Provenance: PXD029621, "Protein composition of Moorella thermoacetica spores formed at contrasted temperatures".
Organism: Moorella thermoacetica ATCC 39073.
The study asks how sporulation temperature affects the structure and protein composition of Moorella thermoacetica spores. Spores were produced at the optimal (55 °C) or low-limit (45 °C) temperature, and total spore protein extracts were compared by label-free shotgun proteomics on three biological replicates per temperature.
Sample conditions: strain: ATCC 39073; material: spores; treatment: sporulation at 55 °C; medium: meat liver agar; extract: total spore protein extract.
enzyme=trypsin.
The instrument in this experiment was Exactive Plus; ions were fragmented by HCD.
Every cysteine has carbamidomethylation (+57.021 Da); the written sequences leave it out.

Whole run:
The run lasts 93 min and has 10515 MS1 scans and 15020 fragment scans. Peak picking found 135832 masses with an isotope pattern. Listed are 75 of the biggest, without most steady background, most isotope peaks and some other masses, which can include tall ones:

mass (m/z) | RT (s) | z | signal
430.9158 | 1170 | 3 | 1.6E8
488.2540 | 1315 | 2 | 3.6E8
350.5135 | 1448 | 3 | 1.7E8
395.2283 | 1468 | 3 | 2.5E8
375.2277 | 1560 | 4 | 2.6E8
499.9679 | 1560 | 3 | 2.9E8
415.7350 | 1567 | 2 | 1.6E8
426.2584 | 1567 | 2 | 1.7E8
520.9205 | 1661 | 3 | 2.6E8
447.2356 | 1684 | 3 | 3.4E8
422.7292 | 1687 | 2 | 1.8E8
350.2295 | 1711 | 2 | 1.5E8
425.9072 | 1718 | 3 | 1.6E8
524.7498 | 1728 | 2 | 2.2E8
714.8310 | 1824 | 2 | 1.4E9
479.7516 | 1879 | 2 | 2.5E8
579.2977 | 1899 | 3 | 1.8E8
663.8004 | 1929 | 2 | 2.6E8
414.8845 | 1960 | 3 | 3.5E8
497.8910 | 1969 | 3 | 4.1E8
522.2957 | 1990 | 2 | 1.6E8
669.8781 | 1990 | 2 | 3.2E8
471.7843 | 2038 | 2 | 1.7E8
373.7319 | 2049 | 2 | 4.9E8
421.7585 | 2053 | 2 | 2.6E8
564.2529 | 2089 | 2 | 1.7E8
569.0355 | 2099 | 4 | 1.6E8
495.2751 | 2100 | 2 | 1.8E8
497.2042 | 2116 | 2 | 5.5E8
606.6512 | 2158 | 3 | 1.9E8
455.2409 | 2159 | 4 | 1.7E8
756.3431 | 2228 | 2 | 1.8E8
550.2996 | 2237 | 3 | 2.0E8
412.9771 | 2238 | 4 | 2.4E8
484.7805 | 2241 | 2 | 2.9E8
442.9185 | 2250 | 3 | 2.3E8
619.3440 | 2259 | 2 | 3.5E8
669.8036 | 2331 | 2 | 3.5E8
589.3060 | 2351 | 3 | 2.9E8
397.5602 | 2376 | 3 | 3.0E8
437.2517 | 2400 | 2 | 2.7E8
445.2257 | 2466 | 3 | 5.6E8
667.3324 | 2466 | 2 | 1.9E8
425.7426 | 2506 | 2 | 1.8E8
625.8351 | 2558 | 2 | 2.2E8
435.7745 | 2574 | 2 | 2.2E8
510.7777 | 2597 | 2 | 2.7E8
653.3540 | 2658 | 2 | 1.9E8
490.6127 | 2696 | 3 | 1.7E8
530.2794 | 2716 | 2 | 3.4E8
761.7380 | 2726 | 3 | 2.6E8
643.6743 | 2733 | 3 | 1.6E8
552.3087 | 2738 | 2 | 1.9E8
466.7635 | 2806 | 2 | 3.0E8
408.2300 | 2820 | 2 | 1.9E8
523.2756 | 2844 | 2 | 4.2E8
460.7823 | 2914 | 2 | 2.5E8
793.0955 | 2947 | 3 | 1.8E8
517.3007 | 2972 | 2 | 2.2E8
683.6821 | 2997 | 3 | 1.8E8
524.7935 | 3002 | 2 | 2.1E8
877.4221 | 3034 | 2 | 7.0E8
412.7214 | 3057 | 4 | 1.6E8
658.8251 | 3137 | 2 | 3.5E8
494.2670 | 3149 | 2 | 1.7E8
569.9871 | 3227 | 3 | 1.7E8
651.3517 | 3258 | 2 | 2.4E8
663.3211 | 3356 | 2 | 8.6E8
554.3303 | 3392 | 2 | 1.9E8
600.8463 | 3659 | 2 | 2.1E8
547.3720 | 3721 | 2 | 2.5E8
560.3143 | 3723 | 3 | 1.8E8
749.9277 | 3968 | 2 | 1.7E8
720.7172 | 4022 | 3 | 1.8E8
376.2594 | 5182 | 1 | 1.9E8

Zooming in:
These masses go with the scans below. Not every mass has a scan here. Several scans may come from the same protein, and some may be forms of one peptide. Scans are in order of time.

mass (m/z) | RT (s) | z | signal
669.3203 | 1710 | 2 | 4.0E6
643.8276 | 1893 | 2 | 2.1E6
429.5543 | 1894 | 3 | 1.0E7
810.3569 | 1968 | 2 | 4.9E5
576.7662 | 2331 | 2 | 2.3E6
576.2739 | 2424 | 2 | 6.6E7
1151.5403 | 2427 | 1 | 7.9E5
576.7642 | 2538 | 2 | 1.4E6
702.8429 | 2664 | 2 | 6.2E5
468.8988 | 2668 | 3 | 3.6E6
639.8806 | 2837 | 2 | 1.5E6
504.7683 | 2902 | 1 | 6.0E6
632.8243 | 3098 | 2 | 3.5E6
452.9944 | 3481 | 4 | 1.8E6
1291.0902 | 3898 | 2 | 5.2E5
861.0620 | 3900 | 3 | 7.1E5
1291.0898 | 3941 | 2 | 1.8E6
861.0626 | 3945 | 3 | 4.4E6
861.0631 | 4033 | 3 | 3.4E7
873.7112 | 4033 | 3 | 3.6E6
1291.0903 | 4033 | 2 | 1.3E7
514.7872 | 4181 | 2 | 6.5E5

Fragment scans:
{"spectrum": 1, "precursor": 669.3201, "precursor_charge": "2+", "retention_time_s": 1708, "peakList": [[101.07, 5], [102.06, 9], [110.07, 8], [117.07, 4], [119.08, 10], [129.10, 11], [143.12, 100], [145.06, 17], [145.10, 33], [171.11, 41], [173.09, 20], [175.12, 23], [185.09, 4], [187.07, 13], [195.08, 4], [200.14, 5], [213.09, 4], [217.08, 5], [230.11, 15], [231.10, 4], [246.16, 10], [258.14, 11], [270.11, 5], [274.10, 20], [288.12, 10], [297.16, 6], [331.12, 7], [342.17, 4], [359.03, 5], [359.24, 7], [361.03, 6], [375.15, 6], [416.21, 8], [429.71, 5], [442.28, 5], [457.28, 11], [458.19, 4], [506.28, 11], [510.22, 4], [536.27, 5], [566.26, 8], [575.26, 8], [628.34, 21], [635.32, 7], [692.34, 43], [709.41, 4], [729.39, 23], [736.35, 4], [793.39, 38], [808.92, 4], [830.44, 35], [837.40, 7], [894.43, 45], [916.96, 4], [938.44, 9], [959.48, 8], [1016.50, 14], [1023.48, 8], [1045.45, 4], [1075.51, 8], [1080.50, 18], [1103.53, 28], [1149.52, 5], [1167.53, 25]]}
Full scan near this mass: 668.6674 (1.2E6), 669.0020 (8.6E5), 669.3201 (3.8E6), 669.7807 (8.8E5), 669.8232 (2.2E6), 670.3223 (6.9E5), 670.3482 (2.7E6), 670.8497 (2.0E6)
Call: GISGETTGEM(ox)LAR
Certainty: near certain, 99%
Alternative assignments: none
Assigned peaks:
175.12,y1
246.16,y2
359.24,y3
506.28,y4
635.32,y5
692.34,y6
793.39,y7
894.43,y8
1023.48,y9
1080.50,y10
1167.53,y11
171.11,b2
258.14,b3
442.28,y4-64
628.34,y6-64
729.39,y7-64
830.44,y8-64
959.48,y9-64
1016.50,y10-64
1103.53,y11-64
1149.52,y11-18
575.26,y11-18^2
297.16,b4-18
143.12,a2
117.07,int SG-28
145.06,int SG
187.07,int GE
213.09,int ET-18
231.10,int ET
270.11,int GET-18
274.10,int SGE
288.12,int GET
375.15,int SGET
102.06,E immonium

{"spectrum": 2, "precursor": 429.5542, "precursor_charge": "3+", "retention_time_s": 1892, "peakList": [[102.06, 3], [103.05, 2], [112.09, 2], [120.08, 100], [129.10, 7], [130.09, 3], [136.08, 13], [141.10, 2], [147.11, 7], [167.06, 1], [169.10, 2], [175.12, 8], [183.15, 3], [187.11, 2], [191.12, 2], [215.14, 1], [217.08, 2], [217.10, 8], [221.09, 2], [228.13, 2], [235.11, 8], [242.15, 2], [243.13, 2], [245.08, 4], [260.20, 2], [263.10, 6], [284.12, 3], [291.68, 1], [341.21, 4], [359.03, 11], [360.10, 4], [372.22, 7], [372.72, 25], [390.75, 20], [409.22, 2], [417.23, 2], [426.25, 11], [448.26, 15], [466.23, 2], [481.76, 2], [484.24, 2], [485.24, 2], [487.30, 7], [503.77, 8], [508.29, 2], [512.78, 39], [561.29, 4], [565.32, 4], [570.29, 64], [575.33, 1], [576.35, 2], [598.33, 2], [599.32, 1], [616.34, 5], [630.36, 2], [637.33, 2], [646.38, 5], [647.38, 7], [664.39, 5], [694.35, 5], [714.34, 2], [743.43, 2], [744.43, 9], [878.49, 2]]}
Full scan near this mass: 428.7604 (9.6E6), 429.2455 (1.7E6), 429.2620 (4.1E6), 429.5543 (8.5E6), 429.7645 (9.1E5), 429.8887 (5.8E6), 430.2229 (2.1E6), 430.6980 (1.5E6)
Call: FDEDVVRPGPR
Certainty: near certain, 99%
Alternative assignments: none
Assigned peaks:
175.12,y1
426.25,y4
291.68,y5^2
341.21,y6^2
390.75,y7^2
448.26,y8^2
512.78,y9^2
570.29,y10^2
263.10,b2
409.22,y4-17
565.32,y5-17
664.39,y6-17
878.49,y8-17
503.77,y9-18^2
561.29,y10-18^2
235.11,a2
217.08,int DE-28
245.08,int DE
360.10,int DED
102.06,E immonium
112.09,R-17 immonium
120.08,F immonium

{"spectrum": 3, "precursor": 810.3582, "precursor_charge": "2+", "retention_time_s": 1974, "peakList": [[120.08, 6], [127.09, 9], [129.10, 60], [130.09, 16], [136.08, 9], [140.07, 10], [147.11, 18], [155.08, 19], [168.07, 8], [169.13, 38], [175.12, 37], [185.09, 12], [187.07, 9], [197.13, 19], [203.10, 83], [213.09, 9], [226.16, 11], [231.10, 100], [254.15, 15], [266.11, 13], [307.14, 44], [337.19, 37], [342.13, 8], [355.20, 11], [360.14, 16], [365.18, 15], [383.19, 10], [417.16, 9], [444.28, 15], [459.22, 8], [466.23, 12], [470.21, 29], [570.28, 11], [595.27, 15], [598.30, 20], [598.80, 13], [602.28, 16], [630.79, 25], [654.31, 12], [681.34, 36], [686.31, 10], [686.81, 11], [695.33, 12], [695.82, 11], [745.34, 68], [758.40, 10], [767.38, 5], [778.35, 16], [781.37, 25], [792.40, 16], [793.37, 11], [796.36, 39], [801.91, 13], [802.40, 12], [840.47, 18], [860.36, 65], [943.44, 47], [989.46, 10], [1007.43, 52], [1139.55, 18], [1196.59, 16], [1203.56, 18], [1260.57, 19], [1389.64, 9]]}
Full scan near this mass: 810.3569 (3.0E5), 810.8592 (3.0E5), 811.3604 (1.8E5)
Call: TEEGPVFN(deam)M(ox)KYCK
Certainty: near certain, 99%
Alternative assignments: none
Assigned peaks:
147.11,y1
307.14,y2
470.21,y3
598.30,y4
745.34,y5
860.36,y6
1007.43,y7
1203.56,y9
602.28,y9^2
1260.57,y10
630.79,y10^2
1389.64,y11
231.10,b2
360.14,b3
417.16,b4
129.10,y1-18
130.09,y1-17
681.34,y5-64
796.36,y6-64
943.44,y7-64
1139.55,y9-64
570.28,y9-64^2
598.80,y10-64^2
686.31,y11-18^2
686.81,y11-17^2
213.09,b2-18
342.13,b3-18
595.27,b6-18
203.10,a2
778.35,p-64^2
127.09,int GP-28
155.08,int GP
169.13,int PV-28
187.07,int EG
197.13,int PV
254.15,int GPV
383.19,int EGPV
459.22,int PVFN(deam)
120.08,F immonium
136.08,Y immonium

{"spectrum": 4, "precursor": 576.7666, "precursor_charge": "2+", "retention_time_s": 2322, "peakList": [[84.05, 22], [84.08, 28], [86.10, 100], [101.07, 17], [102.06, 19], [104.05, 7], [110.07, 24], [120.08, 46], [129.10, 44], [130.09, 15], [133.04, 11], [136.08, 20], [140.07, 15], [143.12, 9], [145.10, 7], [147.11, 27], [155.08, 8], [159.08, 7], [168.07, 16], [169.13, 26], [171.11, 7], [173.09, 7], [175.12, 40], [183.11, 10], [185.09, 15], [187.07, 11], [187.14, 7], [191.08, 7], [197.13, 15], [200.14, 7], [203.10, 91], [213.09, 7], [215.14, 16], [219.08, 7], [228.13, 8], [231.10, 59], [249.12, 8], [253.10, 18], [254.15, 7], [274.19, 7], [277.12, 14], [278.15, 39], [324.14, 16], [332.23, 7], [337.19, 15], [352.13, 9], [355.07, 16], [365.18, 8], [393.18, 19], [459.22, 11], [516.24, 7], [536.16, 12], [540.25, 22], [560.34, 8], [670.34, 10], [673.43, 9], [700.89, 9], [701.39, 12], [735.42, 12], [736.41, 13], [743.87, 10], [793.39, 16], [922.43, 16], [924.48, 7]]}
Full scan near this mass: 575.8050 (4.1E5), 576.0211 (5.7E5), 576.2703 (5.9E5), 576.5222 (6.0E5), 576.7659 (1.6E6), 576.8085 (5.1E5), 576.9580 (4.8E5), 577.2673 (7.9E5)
Against scan 3, this peptide measures about 467.18 Da lighter. Recurring here: scan 3's b2 and y1. Moved by the same mass: that scan's y5 to 278.15 (y2 here), y7 to 540.25 (y4 here), y10 to 793.39 (y7 here), y11 to 922.43 (y8 here).
Call: TEEGPVFN(deam)MK
Certainty: near certain, 99%
Alternative assignments: none
Assigned peaks:
147.11,y1
278.15,y2
540.25,y4
793.39,y7
922.43,y8
231.10,b2
129.10,y1-18
130.09,y1-17
213.09,b2-18
203.10,a2
254.15,int GPV
459.22,int PVFN(deam)
84.05,E-18 immonium
84.08,K-17 immonium
102.06,E immonium
104.05,M immonium
120.08,F immonium

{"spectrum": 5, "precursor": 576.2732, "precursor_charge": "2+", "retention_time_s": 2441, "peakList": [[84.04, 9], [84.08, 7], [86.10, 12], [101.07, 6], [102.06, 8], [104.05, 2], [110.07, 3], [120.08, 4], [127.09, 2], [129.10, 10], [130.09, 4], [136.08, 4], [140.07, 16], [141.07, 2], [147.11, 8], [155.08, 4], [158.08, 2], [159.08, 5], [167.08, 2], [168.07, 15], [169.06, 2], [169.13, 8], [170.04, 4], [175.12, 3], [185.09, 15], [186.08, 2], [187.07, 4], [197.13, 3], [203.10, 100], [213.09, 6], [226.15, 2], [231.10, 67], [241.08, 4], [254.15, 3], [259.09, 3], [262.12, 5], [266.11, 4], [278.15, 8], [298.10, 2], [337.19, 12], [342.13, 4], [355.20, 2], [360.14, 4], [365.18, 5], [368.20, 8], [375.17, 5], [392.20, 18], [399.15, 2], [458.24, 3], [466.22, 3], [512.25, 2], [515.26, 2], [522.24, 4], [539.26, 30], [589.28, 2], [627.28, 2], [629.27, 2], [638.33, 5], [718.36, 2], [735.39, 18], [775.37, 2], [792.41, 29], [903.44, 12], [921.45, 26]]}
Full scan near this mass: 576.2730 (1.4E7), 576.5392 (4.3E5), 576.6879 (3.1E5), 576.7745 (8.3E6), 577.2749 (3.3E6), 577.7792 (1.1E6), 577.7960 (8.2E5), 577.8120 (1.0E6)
Compared with scan 4, this peptide measures about 0.99 Da lighter. Shared peaks include that scan's b2, y1 and y2. Moved by the same mass: that scan's y4 to 539.26, y7 to 792.41, y8 to 921.45.
Call: TEEGPVFNMK
Certainty: near certain, 99%
Alternative assignments: none
Assigned peaks:
147.11,y1
278.15,y2
392.20,y3
539.26,y4
638.33,y5
735.39,y6
368.20,y6^2
792.41,y7
921.45,y8
231.10,b2
360.14,b3
129.10,y1-18
130.09,y1-17
375.17,y3-17
522.24,y4-17
718.36,y6-17
903.44,y8-18
213.09,b2-18
342.13,b3-18
399.15,b4-18
203.10,a2
127.09,int GP-28
155.08,int GP
159.08,int EG-28
169.06,int EG-18
169.13,int PV-28
187.07,int EG
197.13,int PV
241.08,int EE-18
254.15,int GPV
259.09,int EE
262.12,int FN
458.24,int PVFN
589.28,int PVFNM
84.04,E-18 immonium
84.08,K-17 immonium
102.06,E immonium
104.05,M immonium
120.08,F immonium

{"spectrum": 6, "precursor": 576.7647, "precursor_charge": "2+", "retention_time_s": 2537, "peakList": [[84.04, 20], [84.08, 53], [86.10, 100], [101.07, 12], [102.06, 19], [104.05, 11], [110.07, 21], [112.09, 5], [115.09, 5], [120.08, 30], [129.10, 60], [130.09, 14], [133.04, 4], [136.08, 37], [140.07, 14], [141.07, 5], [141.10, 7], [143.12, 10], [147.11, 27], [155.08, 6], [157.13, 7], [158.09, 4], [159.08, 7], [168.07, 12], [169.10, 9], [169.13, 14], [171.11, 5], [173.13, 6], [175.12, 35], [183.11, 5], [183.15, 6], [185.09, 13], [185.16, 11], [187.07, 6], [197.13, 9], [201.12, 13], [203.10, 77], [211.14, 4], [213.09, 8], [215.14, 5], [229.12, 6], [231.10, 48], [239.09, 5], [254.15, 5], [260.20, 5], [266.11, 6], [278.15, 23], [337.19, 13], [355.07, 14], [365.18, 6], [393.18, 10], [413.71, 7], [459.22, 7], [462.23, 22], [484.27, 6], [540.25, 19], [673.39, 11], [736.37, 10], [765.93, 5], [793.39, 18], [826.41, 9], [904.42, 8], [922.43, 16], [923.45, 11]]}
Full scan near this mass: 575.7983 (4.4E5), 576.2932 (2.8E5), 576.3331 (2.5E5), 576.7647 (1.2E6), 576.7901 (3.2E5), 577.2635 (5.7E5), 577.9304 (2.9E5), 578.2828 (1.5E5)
Same precursor as scan 4, but 4 min later. Shared peaks include that scan's b2, y1, y2, y4, y7 and y8.
Call: TEEGPVFN(deam)MK
Certainty: near certain, 99%
Alternative assignments: none
Assigned peaks:
147.11,y1
278.15,y2
393.18,y3
540.25,y4
736.37,y6
793.39,y7
922.43,y8
231.10,b2
129.10,y1-18
130.09,y1-17
904.42,y8-18
213.09,b2-18
203.10,a2
254.15,int GPV
459.22,int PVFN(deam)
84.04,E-18 immonium
84.08,K-17 immonium
102.06,E immonium
104.05,M immonium
120.08,F immonium

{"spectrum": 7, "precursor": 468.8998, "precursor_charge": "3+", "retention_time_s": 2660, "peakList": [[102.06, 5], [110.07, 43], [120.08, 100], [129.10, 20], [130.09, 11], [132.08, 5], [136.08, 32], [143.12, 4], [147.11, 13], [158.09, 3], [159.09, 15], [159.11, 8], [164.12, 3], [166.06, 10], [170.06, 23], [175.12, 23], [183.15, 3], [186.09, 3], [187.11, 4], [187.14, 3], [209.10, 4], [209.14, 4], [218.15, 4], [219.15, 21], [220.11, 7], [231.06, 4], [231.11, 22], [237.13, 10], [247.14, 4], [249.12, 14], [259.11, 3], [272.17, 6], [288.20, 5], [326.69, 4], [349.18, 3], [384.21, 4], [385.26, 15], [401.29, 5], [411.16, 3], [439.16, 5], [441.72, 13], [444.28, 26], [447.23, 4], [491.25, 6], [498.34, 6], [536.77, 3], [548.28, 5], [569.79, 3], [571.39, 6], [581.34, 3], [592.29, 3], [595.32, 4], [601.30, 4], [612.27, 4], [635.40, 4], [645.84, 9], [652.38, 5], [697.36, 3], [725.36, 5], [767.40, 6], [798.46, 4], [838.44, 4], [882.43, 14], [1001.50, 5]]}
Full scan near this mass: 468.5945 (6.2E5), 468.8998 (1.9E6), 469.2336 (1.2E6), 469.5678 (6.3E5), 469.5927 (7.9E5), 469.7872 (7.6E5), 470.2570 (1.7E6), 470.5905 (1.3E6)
Call: EFFVDDAHPSIK
Certainty: near certain, 99%
Alternative assignments: none
Assigned peaks:
147.11,y1
444.28,y4
581.34,y5
652.38,y6
326.69,y6^2
767.40,y7
384.21,y7^2
882.43,y8
441.72,y8^2
491.25,y9^2
129.10,y1-18
130.09,y1-17
259.11,b2-18
102.06,a1
249.12,a2
209.10,int AH
219.15,int FV-28
231.06,int DD
247.14,int FV
439.16,int DDAH
110.07,H immonium
120.08,F immonium

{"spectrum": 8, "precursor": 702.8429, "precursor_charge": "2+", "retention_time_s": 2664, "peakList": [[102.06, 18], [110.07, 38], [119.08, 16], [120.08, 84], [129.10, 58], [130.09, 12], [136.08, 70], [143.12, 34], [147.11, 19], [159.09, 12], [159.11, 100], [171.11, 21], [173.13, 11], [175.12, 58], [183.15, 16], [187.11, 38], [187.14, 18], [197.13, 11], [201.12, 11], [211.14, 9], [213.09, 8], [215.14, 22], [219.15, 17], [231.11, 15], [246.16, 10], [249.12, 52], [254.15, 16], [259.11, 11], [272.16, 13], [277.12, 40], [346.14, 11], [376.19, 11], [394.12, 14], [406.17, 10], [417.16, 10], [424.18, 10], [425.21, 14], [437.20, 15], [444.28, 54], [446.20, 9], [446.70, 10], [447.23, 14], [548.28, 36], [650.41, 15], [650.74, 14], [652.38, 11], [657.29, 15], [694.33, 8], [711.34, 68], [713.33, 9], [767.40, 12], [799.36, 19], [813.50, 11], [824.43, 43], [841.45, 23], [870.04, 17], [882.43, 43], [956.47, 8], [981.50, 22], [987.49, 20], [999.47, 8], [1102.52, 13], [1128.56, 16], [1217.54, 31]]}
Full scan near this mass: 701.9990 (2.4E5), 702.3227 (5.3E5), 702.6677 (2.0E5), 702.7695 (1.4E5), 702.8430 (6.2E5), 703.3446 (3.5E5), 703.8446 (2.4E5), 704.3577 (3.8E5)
The same neutral mass as scan 7, in a different charge state and at about the same time. Shared peaks include scan 7's y1, y4, y6, y7 and y8.
Call: EFFVDDAHPSIK
Certainty: near certain, 99%
Alternative assignments: none
Assigned peaks:
147.11,y1
444.28,y4
652.38,y6
767.40,y7
882.43,y8
981.50,y9
1128.56,y10
277.12,b2
424.18,b3
129.10,y1-18
130.09,y1-17
259.11,b2-18
406.17,b3-18
102.06,a1
249.12,a2
694.33,p-17^2
110.07,H immonium
120.08,F immonium

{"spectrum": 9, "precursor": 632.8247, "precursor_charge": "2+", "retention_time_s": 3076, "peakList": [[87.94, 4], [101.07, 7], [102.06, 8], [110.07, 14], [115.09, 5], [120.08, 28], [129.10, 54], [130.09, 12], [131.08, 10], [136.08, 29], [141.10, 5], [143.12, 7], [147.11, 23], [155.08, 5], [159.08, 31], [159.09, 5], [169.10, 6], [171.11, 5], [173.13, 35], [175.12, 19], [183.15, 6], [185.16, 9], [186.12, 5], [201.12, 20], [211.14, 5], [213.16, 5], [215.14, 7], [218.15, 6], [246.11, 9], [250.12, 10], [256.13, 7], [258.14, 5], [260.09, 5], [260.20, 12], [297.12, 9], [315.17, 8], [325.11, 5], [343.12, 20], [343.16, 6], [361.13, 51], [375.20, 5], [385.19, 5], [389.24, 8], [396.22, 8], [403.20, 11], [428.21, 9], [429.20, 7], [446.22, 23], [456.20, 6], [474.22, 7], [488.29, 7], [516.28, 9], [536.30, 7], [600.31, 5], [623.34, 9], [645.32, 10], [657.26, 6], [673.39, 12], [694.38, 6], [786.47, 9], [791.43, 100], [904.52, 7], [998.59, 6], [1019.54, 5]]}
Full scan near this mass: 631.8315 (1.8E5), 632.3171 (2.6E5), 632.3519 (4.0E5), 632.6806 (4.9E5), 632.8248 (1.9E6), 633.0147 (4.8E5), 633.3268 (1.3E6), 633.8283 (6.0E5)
Call: TGSDIPASFLEK
Certainty: near certain, 99%
Alternative assignments: none
Assigned peaks:
147.11,y1
389.24,y3
536.30,y4
623.34,y5
694.38,y6
791.43,y7
396.22,y7^2
904.52,y8
1019.54,y9
159.08,b2
246.11,b3
361.13,b4
474.22,b5
129.10,y1-18
130.09,y1-17
258.14,y2-18
343.12,b4-18
131.08,a2
446.22,a5
141.10,int PA-28
169.10,int PA
183.15,int IP-28
211.14,int IP
256.13,int PAS
260.09,int GSD
403.20,int PASF
516.28,int PASFL
645.32,int PASFLE
102.06,E immonium
120.08,F immonium

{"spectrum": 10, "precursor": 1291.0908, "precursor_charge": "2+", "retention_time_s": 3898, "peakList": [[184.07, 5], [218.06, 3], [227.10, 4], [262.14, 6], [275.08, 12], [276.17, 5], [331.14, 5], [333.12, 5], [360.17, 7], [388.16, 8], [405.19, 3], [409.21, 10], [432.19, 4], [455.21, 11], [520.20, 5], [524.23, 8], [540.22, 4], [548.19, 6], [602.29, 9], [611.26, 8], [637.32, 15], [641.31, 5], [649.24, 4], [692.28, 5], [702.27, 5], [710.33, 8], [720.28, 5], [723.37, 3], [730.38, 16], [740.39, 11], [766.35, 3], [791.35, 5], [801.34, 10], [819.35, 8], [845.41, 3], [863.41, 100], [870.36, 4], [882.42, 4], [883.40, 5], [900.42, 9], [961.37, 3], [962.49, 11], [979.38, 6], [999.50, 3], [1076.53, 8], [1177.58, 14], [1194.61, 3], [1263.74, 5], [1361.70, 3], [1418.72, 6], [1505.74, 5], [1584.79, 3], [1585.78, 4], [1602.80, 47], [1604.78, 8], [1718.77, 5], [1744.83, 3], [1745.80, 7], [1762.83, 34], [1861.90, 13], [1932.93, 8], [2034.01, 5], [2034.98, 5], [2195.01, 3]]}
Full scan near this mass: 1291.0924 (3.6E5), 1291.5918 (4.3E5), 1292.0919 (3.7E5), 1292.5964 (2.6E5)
Call: GCGLCTAVCPSGALTNVPELDFKD
Certainty: near certain, 99%
Alternative assignments: none
Assigned peaks:
262.14,y2
409.21,y3
524.23,y4
637.32,y5
766.35,y6
863.41,y7
962.49,y8
1076.53,y9
1177.58,y10
1361.70,y12
1418.72,y13
1505.74,y14
1602.80,y15
1762.83,y16
1861.90,y17
1932.93,y18
218.06,b2
275.08,b3
388.16,b4
548.19,b5
649.24,b6
720.28,b7
819.35,b8
979.38,b9
1718.77,b17
845.41,y7-18
1584.79,y15-18
1585.78,y15-17
1744.83,y16-18
1745.80,y16-17
702.27,b7-18
801.34,b8-18
961.37,b9-18
360.17,a4
520.20,a5
692.28,a7
791.35,a8
227.10,int PE
276.17,int FK
331.14,int CGL
333.12,int CTA
432.19,int GLCT
455.21,int PELD
730.38,int PELDFK

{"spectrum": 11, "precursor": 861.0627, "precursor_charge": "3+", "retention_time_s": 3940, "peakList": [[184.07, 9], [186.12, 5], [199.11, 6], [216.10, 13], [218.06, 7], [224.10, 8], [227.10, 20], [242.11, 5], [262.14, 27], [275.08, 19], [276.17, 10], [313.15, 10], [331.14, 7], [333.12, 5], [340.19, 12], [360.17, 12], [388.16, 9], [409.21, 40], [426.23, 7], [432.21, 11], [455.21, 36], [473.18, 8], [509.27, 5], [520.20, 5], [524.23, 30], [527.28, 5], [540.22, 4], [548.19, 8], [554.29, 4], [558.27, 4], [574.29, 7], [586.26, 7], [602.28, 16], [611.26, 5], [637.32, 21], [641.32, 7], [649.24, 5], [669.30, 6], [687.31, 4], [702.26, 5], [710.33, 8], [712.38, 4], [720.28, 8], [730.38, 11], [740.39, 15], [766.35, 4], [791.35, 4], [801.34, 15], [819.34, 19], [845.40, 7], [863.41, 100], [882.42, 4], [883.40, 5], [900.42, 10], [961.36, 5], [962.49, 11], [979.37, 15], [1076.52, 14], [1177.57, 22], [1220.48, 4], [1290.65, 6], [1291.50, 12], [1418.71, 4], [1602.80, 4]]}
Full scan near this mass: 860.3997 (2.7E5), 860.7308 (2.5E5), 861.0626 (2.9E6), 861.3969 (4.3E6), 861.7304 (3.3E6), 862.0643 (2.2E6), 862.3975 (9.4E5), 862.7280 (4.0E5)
Same neutral mass as scan 10, in a different charge state. Recurring here: that scan's y4, y5, y6, y7, y9, y10, y13 and y15.
Call: GCGLCTAVCPSGALTNVPELDFKD
Certainty: near certain, 99%
Alternative assignments: none
Assigned peaks:
262.14,y2
409.21,y3
524.23,y4
637.32,y5
766.35,y6
863.41,y7
432.21,y7^2
1076.52,y9
1177.57,y10
1290.65,y11
1418.71,y13
1602.80,y15
218.06,b2
275.08,b3
388.16,b4
548.19,b5
649.24,b6
720.28,b7
819.34,b8
979.37,b9
1220.48,b12
845.40,y7-18
702.26,b7-18
801.34,b8-18
961.36,b9-18
360.17,a4
520.20,a5
791.35,a8
199.11,int PE-28
216.10,int TN
224.10,int PSG-18
227.10,int PE
242.11,int PSG
276.17,int FK
313.15,int PSGA
331.14,int CGL
333.12,int CTA
340.19,int PEL
426.23,int PSGAL
455.21,int PELD
527.28,int PSGALT
602.28,int PELDF
730.38,int PELDFK

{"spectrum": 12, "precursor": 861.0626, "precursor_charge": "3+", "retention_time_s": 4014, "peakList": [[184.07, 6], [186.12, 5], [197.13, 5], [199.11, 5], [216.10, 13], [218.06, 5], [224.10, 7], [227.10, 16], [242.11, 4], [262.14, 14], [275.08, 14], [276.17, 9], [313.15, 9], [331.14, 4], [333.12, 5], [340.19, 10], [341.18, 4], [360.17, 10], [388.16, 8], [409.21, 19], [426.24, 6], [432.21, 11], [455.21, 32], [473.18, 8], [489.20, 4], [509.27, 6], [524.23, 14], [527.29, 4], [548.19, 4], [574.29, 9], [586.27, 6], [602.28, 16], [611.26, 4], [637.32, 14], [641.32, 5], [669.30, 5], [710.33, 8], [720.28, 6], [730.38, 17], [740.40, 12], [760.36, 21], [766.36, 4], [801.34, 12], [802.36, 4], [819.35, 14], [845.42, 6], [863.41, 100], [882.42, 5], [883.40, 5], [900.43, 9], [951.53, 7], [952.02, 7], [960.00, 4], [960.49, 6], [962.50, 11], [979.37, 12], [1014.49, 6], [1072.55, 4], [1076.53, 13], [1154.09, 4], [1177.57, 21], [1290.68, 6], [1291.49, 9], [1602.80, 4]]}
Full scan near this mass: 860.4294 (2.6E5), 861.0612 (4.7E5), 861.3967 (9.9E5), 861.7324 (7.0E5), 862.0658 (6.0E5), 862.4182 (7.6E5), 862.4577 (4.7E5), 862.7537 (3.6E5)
The same precursor as scan 11. The peaks in common include that scan's y4, y5, y6, y7, y7^2, y9, y10 and y15.
Call: GCGLCTAVCPSGALTNVPELDFKD
Certainty: near certain, 99%
Alternative assignments: none
Assigned peaks:
262.14,y2
409.21,y3
524.23,y4
637.32,y5
766.36,y6
863.41,y7
432.21,y7^2
962.50,y8
1076.53,y9
1177.57,y10
1602.80,y15
218.06,b2
275.08,b3
388.16,b4
548.19,b5
720.28,b7
819.35,b8
979.37,b9
801.34,b8-18
360.17,a4
197.13,int VP
199.11,int PE-28
216.10,int TN
224.10,int PSG-18
227.10,int PE
242.11,int PSG
276.17,int FK
313.15,int PSGA
331.14,int CGL
333.12,int CTA
340.19,int PEL
426.24,int PSGAL
455.21,int PELD
527.29,int PSGALT
602.28,int PELDF
730.38,int PELDFK

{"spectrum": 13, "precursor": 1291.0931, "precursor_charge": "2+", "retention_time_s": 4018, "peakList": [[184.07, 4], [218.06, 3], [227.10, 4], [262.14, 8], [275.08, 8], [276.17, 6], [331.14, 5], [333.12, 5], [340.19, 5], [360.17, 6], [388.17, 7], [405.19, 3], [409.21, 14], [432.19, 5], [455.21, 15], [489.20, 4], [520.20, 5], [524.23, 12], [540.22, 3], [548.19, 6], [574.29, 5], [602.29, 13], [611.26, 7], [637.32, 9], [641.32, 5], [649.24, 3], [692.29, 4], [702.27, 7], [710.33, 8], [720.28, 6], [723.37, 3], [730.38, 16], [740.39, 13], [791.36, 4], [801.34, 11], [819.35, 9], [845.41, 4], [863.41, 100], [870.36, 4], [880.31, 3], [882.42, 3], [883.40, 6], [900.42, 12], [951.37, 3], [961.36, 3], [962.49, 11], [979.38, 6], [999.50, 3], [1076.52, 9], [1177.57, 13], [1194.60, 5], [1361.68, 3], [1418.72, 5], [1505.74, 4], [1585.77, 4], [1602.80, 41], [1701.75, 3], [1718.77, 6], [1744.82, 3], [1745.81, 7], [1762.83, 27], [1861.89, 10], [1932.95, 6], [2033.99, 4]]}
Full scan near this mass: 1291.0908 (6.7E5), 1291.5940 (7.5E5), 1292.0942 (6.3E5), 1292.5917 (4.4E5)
Same precursor as scan 10, but 2 min later. The peaks in common include that scan's y10, y12, y13, y14, y15, y16, y17 and y18.
Call: GCGLCTAVCPSGALTNVPELDFKD
Certainty: near certain, 99%
Alternative assignments: none
Assigned peaks:
262.14,y2
409.21,y3
524.23,y4
637.32,y5
863.41,y7
962.49,y8
1076.52,y9
1177.57,y10
1361.68,y12
1418.72,y13
1505.74,y14
1602.80,y15
1762.83,y16
1861.89,y17
1932.95,y18
2033.99,y19
218.06,b2
275.08,b3
388.17,b4
548.19,b5
649.24,b6
720.28,b7
819.35,b8
979.38,b9
1718.77,b17
845.41,y7-18
1585.77,y15-17
1744.82,y16-18
1745.81,y16-17
702.27,b7-18
801.34,b8-18
961.36,b9-18
1701.75,b17-17
360.17,a4
520.20,a5
692.29,a7
791.36,a8
227.10,int PE
276.17,int FK
331.14,int CGL
333.12,int CTA
340.19,int PEL
432.19,int GLCT
455.21,int PELD
730.38,int PELDFK

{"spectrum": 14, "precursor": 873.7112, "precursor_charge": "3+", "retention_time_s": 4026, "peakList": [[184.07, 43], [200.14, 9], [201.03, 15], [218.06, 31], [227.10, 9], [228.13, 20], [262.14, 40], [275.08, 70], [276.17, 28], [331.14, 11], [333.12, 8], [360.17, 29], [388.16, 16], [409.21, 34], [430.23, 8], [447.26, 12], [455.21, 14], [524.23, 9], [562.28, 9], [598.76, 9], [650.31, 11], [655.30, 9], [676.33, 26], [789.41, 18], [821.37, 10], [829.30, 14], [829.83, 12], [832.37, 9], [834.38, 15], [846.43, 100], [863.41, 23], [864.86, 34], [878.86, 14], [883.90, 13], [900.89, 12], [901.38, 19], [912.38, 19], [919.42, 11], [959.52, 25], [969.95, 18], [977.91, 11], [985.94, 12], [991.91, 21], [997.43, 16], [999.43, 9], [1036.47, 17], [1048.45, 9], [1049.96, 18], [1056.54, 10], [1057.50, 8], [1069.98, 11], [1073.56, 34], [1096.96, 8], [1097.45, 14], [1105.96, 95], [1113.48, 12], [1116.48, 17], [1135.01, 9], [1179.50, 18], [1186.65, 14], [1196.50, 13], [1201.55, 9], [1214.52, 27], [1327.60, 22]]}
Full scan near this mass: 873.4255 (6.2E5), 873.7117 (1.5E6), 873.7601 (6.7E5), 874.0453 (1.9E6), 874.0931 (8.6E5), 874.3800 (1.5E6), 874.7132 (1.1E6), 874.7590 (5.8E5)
Call: GCGLCTAVCPSGALTNVPELDFKD + a calcium ion in place of two protons (+37.947 Da) (site open)
Certainty: toss-up, 40%
Alternative assignments: anything else [toss-up, 60%]
Assigned peaks:
262.14,y2
409.21,y3
524.23,y4
900.89,y16^2
985.94,y18^2
1036.47,y19^2
1116.48,y20^2
1201.55,y22^2
218.06,b2
275.08,b3
388.16,b4
1097.45,y9-17
360.17,a4
331.14,int CGL
333.12,int CTA

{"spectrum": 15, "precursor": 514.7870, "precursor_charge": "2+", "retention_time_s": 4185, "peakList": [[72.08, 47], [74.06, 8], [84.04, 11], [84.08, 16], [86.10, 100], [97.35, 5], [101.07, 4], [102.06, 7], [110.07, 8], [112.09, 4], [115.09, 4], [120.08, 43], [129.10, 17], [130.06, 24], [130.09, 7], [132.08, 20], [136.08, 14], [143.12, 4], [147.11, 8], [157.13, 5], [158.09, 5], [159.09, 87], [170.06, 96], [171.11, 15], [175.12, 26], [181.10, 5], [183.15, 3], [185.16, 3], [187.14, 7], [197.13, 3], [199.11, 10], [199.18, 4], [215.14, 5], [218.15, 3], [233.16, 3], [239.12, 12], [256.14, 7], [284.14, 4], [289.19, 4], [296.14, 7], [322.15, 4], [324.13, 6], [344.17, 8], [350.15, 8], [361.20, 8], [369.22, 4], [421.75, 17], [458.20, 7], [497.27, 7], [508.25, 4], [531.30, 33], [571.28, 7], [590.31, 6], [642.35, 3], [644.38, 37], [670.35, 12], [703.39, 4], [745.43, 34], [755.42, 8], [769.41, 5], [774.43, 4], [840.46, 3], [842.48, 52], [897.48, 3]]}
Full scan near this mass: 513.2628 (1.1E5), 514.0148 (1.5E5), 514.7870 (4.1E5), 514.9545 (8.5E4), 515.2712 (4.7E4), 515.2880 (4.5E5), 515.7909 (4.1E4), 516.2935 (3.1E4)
Call: WPTLGIWR
Certainty: near certain, 99%
Alternative assignments: none
Assigned peaks:
175.12,y1
361.20,y2
531.30,y4
644.38,y5
745.43,y6
842.48,y7
421.75,y7^2
284.14,b2
158.09,y1-17
344.17,y2-17
256.14,a2
143.12,int LG-28
171.11,int LG
181.10,int PT-18
187.14,int TL-28
197.13,int TL-18
199.11,int PT
215.14,int TL
74.06,T immonium
86.10,L/I immonium
112.09,R-17 immonium
159.09,W immonium

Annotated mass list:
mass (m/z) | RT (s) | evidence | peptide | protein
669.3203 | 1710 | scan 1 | GISGETTGEM(ox)LAR | Lipolytic enzyme, G-D-S-L (Q2RHS1)
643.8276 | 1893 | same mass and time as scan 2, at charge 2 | FDEDVVRPGPR | Lipolytic enzyme, G-D-S-L (Q2RHS1)
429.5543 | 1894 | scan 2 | FDEDVVRPGPR | Lipolytic enzyme, G-D-S-L (Q2RHS1)
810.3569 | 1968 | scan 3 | TEEGPVFN(deam)M(ox)KYCK | Moth_1593
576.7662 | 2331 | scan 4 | TEEGPVFN(deam)MK | Moth_1593
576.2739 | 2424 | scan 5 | TEEGPVFNMK | Moth_1593
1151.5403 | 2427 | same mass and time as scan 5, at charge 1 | TEEGPVFNMK | Moth_1593
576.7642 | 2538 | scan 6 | TEEGPVFN(deam)MK | Moth_1593
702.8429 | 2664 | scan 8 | EFFVDDAHPSIK | Lipolytic enzyme, G-D-S-L (Q2RHS1)
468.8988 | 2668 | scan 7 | EFFVDDAHPSIK | Lipolytic enzyme, G-D-S-L (Q2RHS1)
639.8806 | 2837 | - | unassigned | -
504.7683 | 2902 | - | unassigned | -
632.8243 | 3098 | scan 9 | TGSDIPASFLEK | Lipolytic enzyme, G-D-S-L (Q2RHS1)
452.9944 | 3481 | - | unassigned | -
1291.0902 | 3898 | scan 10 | GCGLCTAVCPSGALTNVPELDFKD | Moth_1593
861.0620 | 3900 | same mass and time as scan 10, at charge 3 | GCGLCTAVCPSGALTNVPELDFKD | Moth_1593
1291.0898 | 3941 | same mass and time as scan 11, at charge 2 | GCGLCTAVCPSGALTNVPELDFKD | Moth_1593
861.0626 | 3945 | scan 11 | GCGLCTAVCPSGALTNVPELDFKD | Moth_1593
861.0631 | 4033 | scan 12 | GCGLCTAVCPSGALTNVPELDFKD | Moth_1593
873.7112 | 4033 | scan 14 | GCGLCTAVCPSGALTNVPELDFKD and a calcium ion in place of two protons (+37.947 Da), position not fixed by the fragments (only a guess) | Moth_1593, if the peptide is right
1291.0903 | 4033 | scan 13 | GCGLCTAVCPSGALTNVPELDFKD | Moth_1593
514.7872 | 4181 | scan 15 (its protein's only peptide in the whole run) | WPTLGIWR | Uncharacterized protein (A0A1D7XBR1) (rests on one peptide)

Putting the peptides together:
- Scans 1, 2, 7, 8 and 9: 4 peptides of Lipolytic enzyme, G-D-S-L (Moth_1716, Q2RHS1). These scans cover residues 41-64, 113-124 and 165-176 of its 194 residues.
- Scans 3, 4, 5, 6, 10, 11, 12 and 13: 3 peptides of Oxalate oxidoreductase subunit delta (Moth_1593, Q2RI40). These scans cover residues 279-315 of its 315 residues. Scan 14 may belong here too.